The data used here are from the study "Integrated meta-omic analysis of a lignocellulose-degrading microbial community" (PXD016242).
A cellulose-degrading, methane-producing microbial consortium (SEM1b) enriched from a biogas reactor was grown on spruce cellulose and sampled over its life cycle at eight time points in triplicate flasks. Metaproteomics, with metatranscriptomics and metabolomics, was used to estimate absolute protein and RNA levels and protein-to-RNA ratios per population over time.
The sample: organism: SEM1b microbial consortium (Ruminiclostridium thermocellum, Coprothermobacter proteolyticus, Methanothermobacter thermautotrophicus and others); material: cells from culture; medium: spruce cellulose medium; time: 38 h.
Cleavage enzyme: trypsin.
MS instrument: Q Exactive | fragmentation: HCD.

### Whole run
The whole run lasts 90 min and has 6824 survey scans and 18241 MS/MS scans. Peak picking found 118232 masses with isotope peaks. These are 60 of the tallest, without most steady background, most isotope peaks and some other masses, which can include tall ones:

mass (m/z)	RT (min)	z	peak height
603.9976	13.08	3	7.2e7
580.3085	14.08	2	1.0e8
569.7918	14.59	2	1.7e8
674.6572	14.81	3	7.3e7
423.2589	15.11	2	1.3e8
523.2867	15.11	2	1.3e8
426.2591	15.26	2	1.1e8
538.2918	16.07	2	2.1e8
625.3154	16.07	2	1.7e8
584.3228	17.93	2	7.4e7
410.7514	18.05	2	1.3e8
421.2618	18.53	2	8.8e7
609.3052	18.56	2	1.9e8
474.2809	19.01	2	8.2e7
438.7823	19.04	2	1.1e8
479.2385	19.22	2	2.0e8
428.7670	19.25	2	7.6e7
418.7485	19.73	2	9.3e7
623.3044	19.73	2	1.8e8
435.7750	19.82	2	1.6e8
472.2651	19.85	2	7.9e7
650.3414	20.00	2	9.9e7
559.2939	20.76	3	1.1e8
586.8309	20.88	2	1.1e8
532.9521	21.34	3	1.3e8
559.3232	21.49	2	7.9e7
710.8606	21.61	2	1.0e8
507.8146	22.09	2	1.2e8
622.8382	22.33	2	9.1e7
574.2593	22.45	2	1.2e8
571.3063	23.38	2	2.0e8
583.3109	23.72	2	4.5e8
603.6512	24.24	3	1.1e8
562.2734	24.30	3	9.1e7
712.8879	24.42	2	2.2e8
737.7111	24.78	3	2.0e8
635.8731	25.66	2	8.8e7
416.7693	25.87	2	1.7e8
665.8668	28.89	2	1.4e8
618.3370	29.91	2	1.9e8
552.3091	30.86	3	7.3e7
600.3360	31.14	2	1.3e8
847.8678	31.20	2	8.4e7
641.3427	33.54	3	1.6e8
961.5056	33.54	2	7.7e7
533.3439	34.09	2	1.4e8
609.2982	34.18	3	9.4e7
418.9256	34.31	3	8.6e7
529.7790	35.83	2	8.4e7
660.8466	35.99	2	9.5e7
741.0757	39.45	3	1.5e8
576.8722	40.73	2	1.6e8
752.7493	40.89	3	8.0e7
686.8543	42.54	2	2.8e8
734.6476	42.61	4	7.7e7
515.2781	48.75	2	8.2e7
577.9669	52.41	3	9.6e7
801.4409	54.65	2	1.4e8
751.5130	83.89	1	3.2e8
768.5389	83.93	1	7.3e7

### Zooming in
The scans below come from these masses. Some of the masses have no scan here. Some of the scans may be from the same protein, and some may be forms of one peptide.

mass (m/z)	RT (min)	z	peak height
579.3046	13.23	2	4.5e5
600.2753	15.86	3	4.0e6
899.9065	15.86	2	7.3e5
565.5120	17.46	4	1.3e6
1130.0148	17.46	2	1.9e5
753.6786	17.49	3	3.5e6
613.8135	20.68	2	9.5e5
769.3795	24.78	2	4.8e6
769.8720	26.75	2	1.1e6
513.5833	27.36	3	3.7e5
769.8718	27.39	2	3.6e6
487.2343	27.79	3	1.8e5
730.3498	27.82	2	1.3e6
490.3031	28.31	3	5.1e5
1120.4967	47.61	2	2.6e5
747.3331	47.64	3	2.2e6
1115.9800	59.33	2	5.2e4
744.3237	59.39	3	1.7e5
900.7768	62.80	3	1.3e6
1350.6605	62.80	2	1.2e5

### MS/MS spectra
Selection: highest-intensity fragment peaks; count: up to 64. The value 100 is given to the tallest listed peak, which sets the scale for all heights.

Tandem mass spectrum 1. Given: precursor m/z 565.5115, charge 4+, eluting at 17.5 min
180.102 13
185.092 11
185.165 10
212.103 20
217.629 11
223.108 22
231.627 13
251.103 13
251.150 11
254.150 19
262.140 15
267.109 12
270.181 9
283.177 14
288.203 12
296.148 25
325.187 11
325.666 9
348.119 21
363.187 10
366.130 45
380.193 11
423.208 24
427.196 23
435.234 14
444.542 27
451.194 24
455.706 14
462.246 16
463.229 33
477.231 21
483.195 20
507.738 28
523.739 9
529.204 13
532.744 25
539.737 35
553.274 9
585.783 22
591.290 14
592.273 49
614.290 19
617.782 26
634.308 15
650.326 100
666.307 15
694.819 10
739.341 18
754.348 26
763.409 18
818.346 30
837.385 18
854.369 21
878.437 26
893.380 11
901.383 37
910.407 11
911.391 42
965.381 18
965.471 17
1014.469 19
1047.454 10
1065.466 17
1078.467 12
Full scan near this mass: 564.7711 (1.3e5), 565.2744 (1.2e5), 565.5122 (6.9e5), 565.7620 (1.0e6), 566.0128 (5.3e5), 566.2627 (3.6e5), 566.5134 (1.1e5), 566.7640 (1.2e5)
Peptide candidates:
1) QTIHEFDGPGVIM(ox)GM(ox)HNTDK (99%)
From: Isocitrate dehydrogenase [NADP] (Cthe_0285, A3DC45, Acetivibrio thermocellus)
Peak assignments: {"262.14": "y2", "363.19": "y3", "477.23": "y4", "614.29": "y5", "818.35": "y7", "965.38": "y8", "483.20": "y8 2+", "1078.47": "y9", "539.74": "y9 2+", "617.78": "y11 2+", "666.31": "y12 2+", "444.54": "y12 3+", "694.82": "y13 2+", "591.29": "b11 2+", "754.35": "y7-CH4SO", "901.38": "y8-CH4SO", "451.19": "y8-CH4SO 2+", "1014.47": "y9-CH4SO", "507.74": "y9-CH4SO 2+", "585.78": "y11-CH4SO 2+", "634.31": "y12-CH4SO 2+", "212.10": "b2-H2O", "325.19": "b3-H2O", "462.25": "b4-H2O", "463.23": "b4-NH3", "231.63": "b4-H2O 2+", "592.27": "b5-NH3", "296.15": "b5-H2O 2+", "739.34": "b6-NH3", "854.37": "b7-NH3", "427.20": "b7-H2O 2+", "910.41": "b8-H2O", "911.39": "b8-NH3", "455.71": "b8-H2O 2+", "1065.47": "b10-NH3", "532.74": "b10-H2O 2+", "251.15": "internal IH", "254.15": "internal PGV", "267.11": "internal HE", "270.18": "internal GVI", "380.19": "internal IHE", "529.20": "internal HEFD"}

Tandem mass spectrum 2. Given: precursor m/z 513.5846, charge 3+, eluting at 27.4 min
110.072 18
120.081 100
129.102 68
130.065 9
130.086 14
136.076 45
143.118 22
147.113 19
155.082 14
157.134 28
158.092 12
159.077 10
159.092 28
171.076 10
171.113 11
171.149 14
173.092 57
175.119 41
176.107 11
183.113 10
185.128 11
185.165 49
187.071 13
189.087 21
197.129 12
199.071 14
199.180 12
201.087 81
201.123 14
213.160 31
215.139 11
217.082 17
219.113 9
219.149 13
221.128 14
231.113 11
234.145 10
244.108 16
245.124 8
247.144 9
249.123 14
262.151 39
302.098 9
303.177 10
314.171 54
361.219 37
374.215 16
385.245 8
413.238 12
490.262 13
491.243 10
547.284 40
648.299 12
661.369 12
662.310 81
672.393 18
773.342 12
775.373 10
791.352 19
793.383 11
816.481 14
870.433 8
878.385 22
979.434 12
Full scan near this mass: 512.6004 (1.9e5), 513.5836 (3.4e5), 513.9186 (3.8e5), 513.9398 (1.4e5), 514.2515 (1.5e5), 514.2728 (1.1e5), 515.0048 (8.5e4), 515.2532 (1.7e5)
Peptide candidates:
1) AELVFTSEN(deam)GEVSR (99%)
From: Isocitrate dehydrogenase [NADP] (Cthe_0285, A3DC45, Acetivibrio thermocellus)
Peak assignments: {"175.12": "y1", "262.15": "y2", "361.22": "y3", "490.26": "y4", "547.28": "y5", "662.31": "y6", "791.35": "y7", "878.39": "y8", "979.43": "y9", "201.09": "b2", "314.17": "b3", "413.24": "b4", "158.09": "y1-NH3", "245.12": "y2-NH3", "773.34": "y7-H2O", "173.09": "a2", "385.25": "a4", "159.08": "internal GE-CO", "171.08": "internal TS-H2O", "185.17": "internal LV-CO", "187.07": "internal GE", "189.09": "internal TS", "199.07": "internal SE-H2O", "213.16": "internal LV", "217.08": "internal SE", "219.15": "internal VF-CO", "221.13": "internal FT-CO", "231.11": "internal FT-H2O", "247.14": "internal VF", "249.12": "internal FT", "302.10": "internal EN(deam)G", "120.08": "imm(F)"}

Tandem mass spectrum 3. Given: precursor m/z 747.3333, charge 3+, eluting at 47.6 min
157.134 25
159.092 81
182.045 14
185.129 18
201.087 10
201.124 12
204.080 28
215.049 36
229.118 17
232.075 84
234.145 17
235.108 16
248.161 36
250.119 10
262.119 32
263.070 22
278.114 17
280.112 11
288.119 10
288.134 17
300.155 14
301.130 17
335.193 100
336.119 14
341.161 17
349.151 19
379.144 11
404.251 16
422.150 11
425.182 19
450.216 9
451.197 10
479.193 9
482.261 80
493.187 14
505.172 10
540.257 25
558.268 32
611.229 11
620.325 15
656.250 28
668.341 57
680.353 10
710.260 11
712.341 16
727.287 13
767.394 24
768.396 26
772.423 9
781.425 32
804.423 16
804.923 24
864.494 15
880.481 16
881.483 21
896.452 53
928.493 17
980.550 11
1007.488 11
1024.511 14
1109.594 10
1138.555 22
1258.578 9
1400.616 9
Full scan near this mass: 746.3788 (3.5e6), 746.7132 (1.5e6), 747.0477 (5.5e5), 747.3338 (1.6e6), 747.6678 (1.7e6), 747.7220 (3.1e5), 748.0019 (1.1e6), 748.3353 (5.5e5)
Peptide candidates:
1) AC(cam)FNYALDM(ox)NQDLWFSTK (99%)
From: Isocitrate dehydrogenase [NADP] (Cthe_0285, A3DC45, Acetivibrio thermocellus)
Peak assignments: {"248.16": "y2", "335.19": "y3", "482.26": "y4", "668.34": "y5", "781.43": "y6", "896.45": "y7", "1024.51": "y8", "1138.56": "y9", "1400.62": "y11", "232.08": "b2", "379.14": "b3", "493.19": "b4", "656.25": "b5", "727.29": "b6", "1007.49": "y8-NH3", "710.26": "b6-NH3", "204.08": "a2", "157.13": "internal AL-CO", "185.13": "internal AL", "201.12": "internal LD-CO", "229.12": "internal LD", "235.11": "internal YA", "250.12": "internal NY-CO", "262.12": "internal FN", "263.07": "internal DM(ox)", "278.11": "internal NY", "300.16": "internal ALD", "349.15": "internal NYA", "422.15": "internal C(cam)FN", "425.18": "internal FNY", "505.17": "internal DM(ox)NQ"}

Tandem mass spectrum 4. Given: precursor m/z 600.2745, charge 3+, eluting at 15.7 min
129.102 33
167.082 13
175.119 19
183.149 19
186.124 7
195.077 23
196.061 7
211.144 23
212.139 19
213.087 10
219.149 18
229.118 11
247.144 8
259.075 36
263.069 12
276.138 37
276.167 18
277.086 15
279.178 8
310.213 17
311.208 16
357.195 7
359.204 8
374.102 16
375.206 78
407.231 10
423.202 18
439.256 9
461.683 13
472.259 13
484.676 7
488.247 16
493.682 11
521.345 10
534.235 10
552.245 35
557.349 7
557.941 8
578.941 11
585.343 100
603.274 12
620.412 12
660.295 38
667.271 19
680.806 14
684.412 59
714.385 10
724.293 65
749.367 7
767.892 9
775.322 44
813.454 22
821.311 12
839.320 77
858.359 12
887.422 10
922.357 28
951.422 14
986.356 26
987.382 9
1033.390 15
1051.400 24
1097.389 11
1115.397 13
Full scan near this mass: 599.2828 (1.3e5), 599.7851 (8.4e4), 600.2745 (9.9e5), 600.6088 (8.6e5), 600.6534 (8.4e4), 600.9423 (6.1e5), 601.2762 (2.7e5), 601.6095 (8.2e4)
Peptide candidates:
1) M(ox)KVPLVEMDGDEM(diox)TR (65%)
2) M(ox)KVPLVEM(diox)DGDEMTR (20%)
Too few site-determining ions to place the modification firmly.
From: Isocitrate dehydrogenase [NADP] (Cthe_0285, A3DC45, Acetivibrio thermocellus)
Peak assignments, assuming the first: {"175.12": "y1", "276.17": "y2", "986.36": "y8", "493.68": "y8 2+", "1115.40": "y9", "276.14": "b2", "375.21": "b3", "472.26": "b4", "585.34": "b5", "684.41": "b6", "813.45": "b7", "407.23": "b7 2+", "680.81": "b12 2+", "484.68": "y8-H2O 2+", "1097.39": "y9-H2O", "212.14": "b2-CH4SO", "311.21": "b3-CH4SO", "357.20": "b3-H2O", "521.35": "b5-CH4SO", "620.41": "b6-CH4SO", "557.35": "a5", "578.94": "precursor-CH4SO 3+", "310.21": "internal VPL", "439.26": "internal PLVE"}

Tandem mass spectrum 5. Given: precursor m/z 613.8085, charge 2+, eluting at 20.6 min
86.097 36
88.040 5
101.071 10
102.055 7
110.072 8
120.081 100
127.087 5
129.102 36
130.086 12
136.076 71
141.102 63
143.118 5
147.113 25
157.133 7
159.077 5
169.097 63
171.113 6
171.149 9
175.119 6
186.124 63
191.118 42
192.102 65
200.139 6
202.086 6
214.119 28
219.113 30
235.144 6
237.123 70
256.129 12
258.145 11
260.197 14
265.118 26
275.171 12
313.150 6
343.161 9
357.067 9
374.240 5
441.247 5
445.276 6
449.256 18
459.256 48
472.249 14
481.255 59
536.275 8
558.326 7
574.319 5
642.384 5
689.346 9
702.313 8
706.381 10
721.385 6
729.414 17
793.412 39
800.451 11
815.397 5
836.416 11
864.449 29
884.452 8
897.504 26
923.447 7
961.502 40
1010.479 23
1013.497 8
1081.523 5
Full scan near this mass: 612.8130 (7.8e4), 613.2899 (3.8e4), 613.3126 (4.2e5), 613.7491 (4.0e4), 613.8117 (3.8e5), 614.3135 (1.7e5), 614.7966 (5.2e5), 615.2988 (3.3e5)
Peptide candidates:
1) NVEYYVPSAGK (99%)
From: Isocitrate dehydrogenase [NADP] (Cthe_0285, A3DC45, Acetivibrio thermocellus)
Peak assignments: {"147.11": "y1", "275.17": "y3", "459.26": "y5", "558.33": "y6", "721.39": "y7", "884.45": "y8", "1013.50": "y9", "214.12": "b2", "343.16": "b3", "129.10": "y1-H2O", "130.09": "y1-NH3", "258.15": "y3-NH3", "441.25": "y5-H2O", "186.12": "a2", "256.13": "internal PSA", "313.15": "internal PSAG", "102.06": "imm(E)", "136.08": "imm(Y)"}

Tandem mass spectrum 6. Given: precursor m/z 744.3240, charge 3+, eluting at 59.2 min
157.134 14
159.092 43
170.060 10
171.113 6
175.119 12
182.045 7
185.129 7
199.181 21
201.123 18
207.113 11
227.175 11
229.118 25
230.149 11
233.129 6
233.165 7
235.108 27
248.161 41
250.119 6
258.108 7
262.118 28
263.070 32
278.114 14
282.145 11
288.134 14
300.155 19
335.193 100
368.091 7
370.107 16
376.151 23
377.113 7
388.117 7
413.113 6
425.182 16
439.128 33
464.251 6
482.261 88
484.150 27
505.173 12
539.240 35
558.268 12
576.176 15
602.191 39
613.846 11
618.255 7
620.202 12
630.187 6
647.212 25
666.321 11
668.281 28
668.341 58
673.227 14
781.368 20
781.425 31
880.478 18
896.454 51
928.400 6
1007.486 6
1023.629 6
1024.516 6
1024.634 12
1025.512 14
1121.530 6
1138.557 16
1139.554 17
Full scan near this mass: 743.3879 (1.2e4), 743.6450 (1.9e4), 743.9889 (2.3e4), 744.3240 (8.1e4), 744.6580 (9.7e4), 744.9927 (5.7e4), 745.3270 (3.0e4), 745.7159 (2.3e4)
Compared with scan 3, the neutral mass is about 9.03 Da lighter. Recurring here: that scan's y2, y3, y4, y5, y6, y7, y8 and y9. Moved by the same mass: scan 3's b3 to 370.11, b4 to 484.15, b5 to 647.21.
Peptide candidates:
1) AC(triox)FNYALDM(ox)NQDLWFSTK (85%)
From: Isocitrate dehydrogenase [NADP] (Cthe_0285, A3DC45, Acetivibrio thermocellus)
Peak assignments: {"248.16": "y2", "335.19": "y3", "482.26": "y4", "668.34": "y5", "781.43": "y6", "896.45": "y7", "1024.52": "y8", "1138.56": "y9", "370.11": "b3", "484.15": "b4", "647.21": "b5", "230.15": "y2-H2O", "464.25": "y4-H2O", "1007.49": "y8-NH3", "1121.53": "y9-NH3", "630.19": "b5-NH3", "157.13": "internal AL-CO", "185.13": "internal AL", "201.12": "internal LD-CO", "207.11": "internal YA-CO", "229.12": "internal LD", "235.11": "internal YA", "250.12": "internal NY-CO", "262.12": "internal FN", "263.07": "internal DM(ox)", "278.11": "internal NY", "300.16": "internal ALD", "376.15": "internal LDM(ox)", "377.11": "internal DM(ox)N", "413.11": "internal C(triox)FN", "425.18": "internal FNY", "505.17": "internal DM(ox)NQ", "576.18": "internal C(triox)FNY", "1139.55": "y9 iso1"}

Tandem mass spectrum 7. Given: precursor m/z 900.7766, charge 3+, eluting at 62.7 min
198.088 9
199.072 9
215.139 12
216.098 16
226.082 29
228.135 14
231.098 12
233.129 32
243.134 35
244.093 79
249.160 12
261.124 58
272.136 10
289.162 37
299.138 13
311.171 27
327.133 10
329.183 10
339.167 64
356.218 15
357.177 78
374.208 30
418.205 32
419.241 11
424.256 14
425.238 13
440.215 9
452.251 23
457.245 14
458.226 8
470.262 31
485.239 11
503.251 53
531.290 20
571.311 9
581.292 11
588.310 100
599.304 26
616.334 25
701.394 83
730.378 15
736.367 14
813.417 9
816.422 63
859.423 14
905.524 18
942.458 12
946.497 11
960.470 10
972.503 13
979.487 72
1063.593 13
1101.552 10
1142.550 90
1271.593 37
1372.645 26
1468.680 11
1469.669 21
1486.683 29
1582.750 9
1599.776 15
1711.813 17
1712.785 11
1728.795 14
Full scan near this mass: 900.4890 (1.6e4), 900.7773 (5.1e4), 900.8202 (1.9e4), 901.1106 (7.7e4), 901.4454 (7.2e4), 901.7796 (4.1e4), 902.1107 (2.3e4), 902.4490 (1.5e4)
Peptide candidates:
1) ENLLEPYIELNTEYYDLGLENR (99%)
From: Isocitrate dehydrogenase [NADP] (Cthe_0285, A3DC45, Acetivibrio thermocellus)
Peak assignments: {"289.16": "y2", "418.21": "y3", "531.29": "y4", "588.31": "y5", "701.39": "y6", "816.42": "y7", "979.49": "y8", "1142.55": "y9", "1271.59": "y10", "1372.65": "y11", "1486.68": "y12", "1599.78": "y13", "1728.80": "y14", "244.09": "b2", "357.18": "b3", "470.26": "b4", "599.30": "b5", "859.42": "b7", "972.50": "b8", "1101.55": "b9", "272.14": "y2-NH3", "1468.68": "y12-H2O", "1469.67": "y12-NH3", "1582.75": "y13-NH3", "226.08": "b2-H2O", "339.17": "b3-H2O", "452.25": "b4-H2O", "581.29": "b5-H2O", "216.10": "a2", "329.18": "a3", "571.31": "a5", "215.14": "internal LE-CO", "228.14": "internal NL", "231.10": "internal TE", "233.13": "internal PY-CO", "243.13": "internal LE", "261.12": "internal PY", "299.14": "internal YY-CO", "327.13": "internal YY", "356.22": "internal LLE", "374.21": "internal PYI", "458.23": "internal ELNT", "503.25": "internal LEPY", "616.33": "internal PYIEL", "730.38": "internal PYIELN"}

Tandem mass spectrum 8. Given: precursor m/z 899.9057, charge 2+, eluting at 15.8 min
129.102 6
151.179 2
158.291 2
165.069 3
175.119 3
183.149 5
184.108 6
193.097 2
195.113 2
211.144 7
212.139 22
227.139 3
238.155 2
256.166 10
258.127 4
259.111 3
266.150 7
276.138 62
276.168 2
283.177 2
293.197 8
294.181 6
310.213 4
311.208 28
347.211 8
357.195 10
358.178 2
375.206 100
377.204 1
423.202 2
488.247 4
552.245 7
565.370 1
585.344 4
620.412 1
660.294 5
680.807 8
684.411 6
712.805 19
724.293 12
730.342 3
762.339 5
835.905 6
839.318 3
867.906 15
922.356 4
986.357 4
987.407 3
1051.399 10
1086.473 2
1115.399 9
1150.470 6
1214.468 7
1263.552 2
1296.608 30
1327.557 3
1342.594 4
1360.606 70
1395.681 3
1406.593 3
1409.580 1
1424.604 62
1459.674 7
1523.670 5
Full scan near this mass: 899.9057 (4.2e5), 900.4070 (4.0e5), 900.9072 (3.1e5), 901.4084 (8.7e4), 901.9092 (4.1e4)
Peptide candidates:
1) M(ox)KVPLVEM(diox)DGDEMTR (65%)
2) M(ox)KVPLVEMDGDEM(diox)TR (20%)
Too few site-determining ions to place the modification firmly.
From: Isocitrate dehydrogenase [NADP] (Cthe_0285, A3DC45, Acetivibrio thermocellus)
Peak assignments, assuming the first: {"175.12": "y1", "276.17": "y2", "986.36": "y8", "1115.40": "y9", "1214.47": "y10", "1327.56": "y11", "1424.60": "y12", "712.81": "y12 2+", "276.14": "b2", "375.21": "b3", "585.34": "b5", "684.41": "b6", "1263.55": "b11", "1406.59": "y12-H2O", "212.14": "b2-CH4SO", "258.13": "b2-H2O", "259.11": "b2-NH3", "311.21": "b3-CH4SO", "357.20": "b3-H2O", "358.18": "b3-NH3", "620.41": "b6-CH4SO", "347.21": "a3", "867.91": "precursor-CH4SO 2+", "183.15": "internal PL-CO", "211.14": "internal PL", "310.21": "internal VPL"}

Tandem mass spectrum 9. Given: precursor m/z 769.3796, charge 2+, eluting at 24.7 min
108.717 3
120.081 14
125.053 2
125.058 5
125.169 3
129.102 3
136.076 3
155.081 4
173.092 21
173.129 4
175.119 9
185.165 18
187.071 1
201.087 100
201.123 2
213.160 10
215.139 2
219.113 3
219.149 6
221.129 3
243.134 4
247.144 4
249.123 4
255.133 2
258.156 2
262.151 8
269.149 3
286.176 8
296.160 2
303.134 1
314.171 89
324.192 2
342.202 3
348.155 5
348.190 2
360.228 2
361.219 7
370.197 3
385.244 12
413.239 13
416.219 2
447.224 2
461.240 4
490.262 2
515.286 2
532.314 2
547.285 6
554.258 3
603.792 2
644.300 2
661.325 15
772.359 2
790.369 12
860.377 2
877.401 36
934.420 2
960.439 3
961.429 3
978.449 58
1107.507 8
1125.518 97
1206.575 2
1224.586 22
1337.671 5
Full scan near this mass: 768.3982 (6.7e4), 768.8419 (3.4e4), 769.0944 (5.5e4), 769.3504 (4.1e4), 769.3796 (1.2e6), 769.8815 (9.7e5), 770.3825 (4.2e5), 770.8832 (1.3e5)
Relative to scan 2, the neutral mass is about 0.99 Da lighter. The peaks in common include that scan's b2, b3, b4, y1, y2, y3, y4 and y5. Shifted by that mass: that scan's y6 to 661.33, y7 to 790.37, y8 to 877.40, y9 to 978.45.
Peptide candidates:
1) AELVFTSENGEVSR (99%)
From: Isocitrate dehydrogenase [NADP] (Cthe_0285, A3DC45, Acetivibrio thermocellus)
Peak assignments: {"175.12": "y1", "262.15": "y2", "361.22": "y3", "490.26": "y4", "547.29": "y5", "661.33": "y6", "790.37": "y7", "877.40": "y8", "978.45": "y9", "1125.52": "y10", "1224.59": "y11", "1337.67": "y12", "201.09": "b2", "314.17": "b3", "413.24": "b4", "644.30": "y6-NH3", "772.36": "y7-H2O", "860.38": "y8-NH3", "960.44": "y9-H2O", "961.43": "y9-NH3", "1107.51": "y10-H2O", "554.26": "y10-H2O 2+", "1206.58": "y11-H2O", "603.79": "y11-H2O 2+", "296.16": "b3-H2O", "173.09": "a2", "286.18": "a3", "385.24": "a4", "185.17": "internal LV-CO", "187.07": "internal GE", "213.16": "internal LV", "215.14": "internal EL-CO", "219.15": "internal VF-CO", "221.13": "internal FT-CO", "243.13": "internal EL", "247.14": "internal VF", "249.12": "internal FT", "324.19": "internal ELV-H2O", "342.20": "internal ELV", "348.19": "internal VFT", "360.23": "internal LVF", "120.08": "imm(F)"}

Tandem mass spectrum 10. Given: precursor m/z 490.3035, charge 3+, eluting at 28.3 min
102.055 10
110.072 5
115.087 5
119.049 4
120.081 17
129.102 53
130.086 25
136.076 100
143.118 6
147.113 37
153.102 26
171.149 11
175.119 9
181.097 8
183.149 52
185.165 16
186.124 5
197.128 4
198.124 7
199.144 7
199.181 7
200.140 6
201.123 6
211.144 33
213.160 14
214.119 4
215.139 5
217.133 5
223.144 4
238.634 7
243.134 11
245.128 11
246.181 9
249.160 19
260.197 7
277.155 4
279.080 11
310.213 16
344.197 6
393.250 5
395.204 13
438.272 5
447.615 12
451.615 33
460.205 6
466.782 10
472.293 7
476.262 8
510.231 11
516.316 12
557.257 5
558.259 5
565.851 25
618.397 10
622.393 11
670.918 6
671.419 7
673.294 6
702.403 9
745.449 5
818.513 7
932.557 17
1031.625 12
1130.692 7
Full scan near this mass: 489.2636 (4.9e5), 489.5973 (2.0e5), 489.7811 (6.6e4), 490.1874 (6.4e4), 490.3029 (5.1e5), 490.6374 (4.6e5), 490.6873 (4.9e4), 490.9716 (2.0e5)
Peptide candidates:
1) (cam)-APIVVNSIKPFVK (90%)
From: Isocitrate dehydrogenase [NADP] (Cthe_0285, A3DC45, Acetivibrio thermocellus)
Peak assignments: {"147.11": "y1", "246.18": "y2", "393.25": "y3", "197.13": "y3 2+", "618.40": "y5", "818.51": "y7", "932.56": "y8", "466.78": "y8 2+", "1031.63": "y9", "516.32": "y9 2+", "1130.69": "y10", "565.85": "y10 2+", "622.39": "y11 2+", "670.92": "y12 2+", "447.62": "y12 3+", "438.27": "b4", "129.10": "y1-H2O", "130.09": "y1-NH3", "472.29": "y4-H2O", "198.12": "a2", "310.21": "internal PIV", "344.20": "internal PFV", "120.08": "imm(F)", "671.42": "y12 2+ iso1"}

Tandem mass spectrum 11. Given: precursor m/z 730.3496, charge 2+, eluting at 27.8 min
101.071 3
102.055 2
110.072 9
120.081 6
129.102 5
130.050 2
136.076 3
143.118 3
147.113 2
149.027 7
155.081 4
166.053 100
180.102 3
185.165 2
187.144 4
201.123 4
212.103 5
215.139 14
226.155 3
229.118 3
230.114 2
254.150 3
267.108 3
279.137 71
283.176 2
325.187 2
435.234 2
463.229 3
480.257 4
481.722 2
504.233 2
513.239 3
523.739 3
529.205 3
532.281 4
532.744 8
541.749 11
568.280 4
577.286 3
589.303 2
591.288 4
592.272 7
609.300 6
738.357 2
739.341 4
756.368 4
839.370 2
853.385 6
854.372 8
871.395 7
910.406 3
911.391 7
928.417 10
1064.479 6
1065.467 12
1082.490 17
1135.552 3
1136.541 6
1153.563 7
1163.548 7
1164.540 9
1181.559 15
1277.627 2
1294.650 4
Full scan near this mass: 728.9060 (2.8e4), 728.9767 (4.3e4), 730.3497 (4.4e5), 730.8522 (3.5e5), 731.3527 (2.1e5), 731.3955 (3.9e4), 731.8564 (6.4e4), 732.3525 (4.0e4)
Compared with scan 1, this peptide measures about 799.33 Da lighter. The peaks in common include scan 1's b11 2+. Moved by the same mass: that scan's y8 to 166.05 (y1 here), y9 to 279.14 (y2 here).
Peptide candidates:
1) QTIHEFDGPGVIM(ox) (99%)
From: Isocitrate dehydrogenase [NADP] (Cthe_0285, A3DC45, Acetivibrio thermocellus)
Peak assignments: {"166.05": "y1", "279.14": "y2", "532.28": "y5", "589.30": "y6", "230.11": "b2", "480.26": "b4", "609.30": "b5", "756.37": "b6", "871.40": "b7", "928.42": "b8", "513.24": "b9 2+", "1082.49": "b10", "541.75": "b10 2+", "1181.56": "b11", "591.29": "b11 2+", "1294.65": "b12", "215.14": "y2-CH4SO", "212.10": "b2-H2O", "325.19": "b3-H2O", "463.23": "b4-NH3", "592.27": "b5-NH3", "738.36": "b6-H2O", "739.34": "b6-NH3", "853.39": "b7-H2O", "854.37": "b7-NH3", "910.41": "b8-H2O", "911.39": "b8-NH3", "504.23": "b9-H2O 2+", "1064.48": "b10-H2O", "1065.47": "b10-NH3", "532.74": "b10-H2O 2+", "1163.55": "b11-H2O", "1164.54": "b11-NH3", "1277.63": "b12-NH3", "101.07": "a1", "1153.56": "a11", "155.08": "internal GP", "254.15": "internal PGV", "267.11": "internal HE", "529.21": "internal HEFD", "102.06": "imm(E)", "110.07": "imm(H)", "120.08": "imm(F)"}

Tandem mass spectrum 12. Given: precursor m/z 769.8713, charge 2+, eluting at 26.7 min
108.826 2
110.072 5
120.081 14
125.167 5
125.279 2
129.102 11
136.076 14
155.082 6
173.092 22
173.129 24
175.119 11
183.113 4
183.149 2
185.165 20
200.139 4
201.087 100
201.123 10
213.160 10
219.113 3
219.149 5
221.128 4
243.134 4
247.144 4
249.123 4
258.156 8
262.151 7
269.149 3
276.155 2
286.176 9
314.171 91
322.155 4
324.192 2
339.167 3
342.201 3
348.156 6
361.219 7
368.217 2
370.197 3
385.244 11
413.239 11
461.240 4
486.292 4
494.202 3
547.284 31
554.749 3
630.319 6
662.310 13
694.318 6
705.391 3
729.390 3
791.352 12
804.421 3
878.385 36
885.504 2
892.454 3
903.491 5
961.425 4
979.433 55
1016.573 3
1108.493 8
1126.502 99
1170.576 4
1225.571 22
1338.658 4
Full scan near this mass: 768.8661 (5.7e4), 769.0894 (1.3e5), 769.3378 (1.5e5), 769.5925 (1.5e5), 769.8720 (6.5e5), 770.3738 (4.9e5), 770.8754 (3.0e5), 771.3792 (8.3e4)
Same neutral mass as scan 2, at another charge. Shared peaks include scan 2's y1, y2, y3, y5, y6, y7, y8 and y9.
Peptide candidates:
1) AELVFTSEN(deam)GEVSR (99%)
From: Isocitrate dehydrogenase [NADP] (Cthe_0285, A3DC45, Acetivibrio thermocellus)
Peak assignments: {"175.12": "y1", "262.15": "y2", "361.22": "y3", "547.28": "y5", "662.31": "y6", "791.35": "y7", "878.39": "y8", "979.43": "y9", "1126.50": "y10", "1225.57": "y11", "1338.66": "y12", "201.09": "b2", "314.17": "b3", "413.24": "b4", "961.43": "y9-H2O", "1108.49": "y10-H2O", "554.75": "y10-H2O 2+", "173.09": "a2", "286.18": "a3", "385.24": "a4", "185.17": "internal LV-CO", "213.16": "internal LV", "219.15": "internal VF-CO", "221.13": "internal FT-CO", "243.13": "internal EL", "247.14": "internal VF", "249.12": "internal FT", "324.19": "internal ELV-H2O", "342.20": "internal ELV", "120.08": "imm(F)"}

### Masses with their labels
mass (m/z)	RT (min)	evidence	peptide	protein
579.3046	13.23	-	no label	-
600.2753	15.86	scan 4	M(ox)KVPLVEMDGDEM(diox)TR (site uncertain)	Isocitrate dehydrogenase [NADP] (A3DC45)
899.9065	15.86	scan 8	M(ox)KVPLVEM(diox)DGDEMTR (site uncertain)	Isocitrate dehydrogenase [NADP] (A3DC45)
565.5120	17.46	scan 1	QTIHEFDGPGVIM(ox)GM(ox)HNTDK	Isocitrate dehydrogenase [NADP] (A3DC45)
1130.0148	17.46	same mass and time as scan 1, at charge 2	QTIHEFDGPGVIM(ox)GM(ox)HNTDK	Isocitrate dehydrogenase [NADP] (A3DC45)
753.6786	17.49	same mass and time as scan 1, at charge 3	QTIHEFDGPGVIM(ox)GM(ox)HNTDK	Isocitrate dehydrogenase [NADP] (A3DC45)
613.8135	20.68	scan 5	NVEYYVPSAGK	Isocitrate dehydrogenase [NADP] (A3DC45)
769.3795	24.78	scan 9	AELVFTSENGEVSR	Isocitrate dehydrogenase [NADP] (A3DC45)
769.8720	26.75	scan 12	AELVFTSEN(deam)GEVSR	Isocitrate dehydrogenase [NADP] (A3DC45)
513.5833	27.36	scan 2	AELVFTSEN(deam)GEVSR	Isocitrate dehydrogenase [NADP] (A3DC45)
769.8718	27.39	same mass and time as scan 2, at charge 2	AELVFTSEN(deam)GEVSR	Isocitrate dehydrogenase [NADP] (A3DC45)
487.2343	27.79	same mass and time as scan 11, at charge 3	QTIHEFDGPGVIM(ox)	Isocitrate dehydrogenase [NADP] (A3DC45)
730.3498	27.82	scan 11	QTIHEFDGPGVIM(ox)	Isocitrate dehydrogenase [NADP] (A3DC45)
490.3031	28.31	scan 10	(cam)-APIVVNSIKPFVK	Isocitrate dehydrogenase [NADP] (A3DC45)
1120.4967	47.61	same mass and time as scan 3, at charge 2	AC(cam)FNYALDM(ox)NQDLWFSTK	Isocitrate dehydrogenase [NADP] (A3DC45)
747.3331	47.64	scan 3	AC(cam)FNYALDM(ox)NQDLWFSTK	Isocitrate dehydrogenase [NADP] (A3DC45)
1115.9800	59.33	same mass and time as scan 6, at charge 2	AC(triox)FNYALDM(ox)NQDLWFSTK	Isocitrate dehydrogenase [NADP] (A3DC45)
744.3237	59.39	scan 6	AC(triox)FNYALDM(ox)NQDLWFSTK	Isocitrate dehydrogenase [NADP] (A3DC45)
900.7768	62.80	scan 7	ENLLEPYIELNTEYYDLGLENR	Isocitrate dehydrogenase [NADP] (A3DC45)
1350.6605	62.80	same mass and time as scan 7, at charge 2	ENLLEPYIELNTEYYDLGLENR	Isocitrate dehydrogenase [NADP] (A3DC45)

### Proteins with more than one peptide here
- Scans 1, 2, 3, 4, 5, 6, 7, 8, 9, 10, 11 and 12: 8 peptides of Isocitrate dehydrogenase [NADP] (Cthe_0285, A3DC45, Acetivibrio thermocellus). These scans cover residues 6-20, 28-49, 110-122, 141-185 and 193-210 of its 402 residues.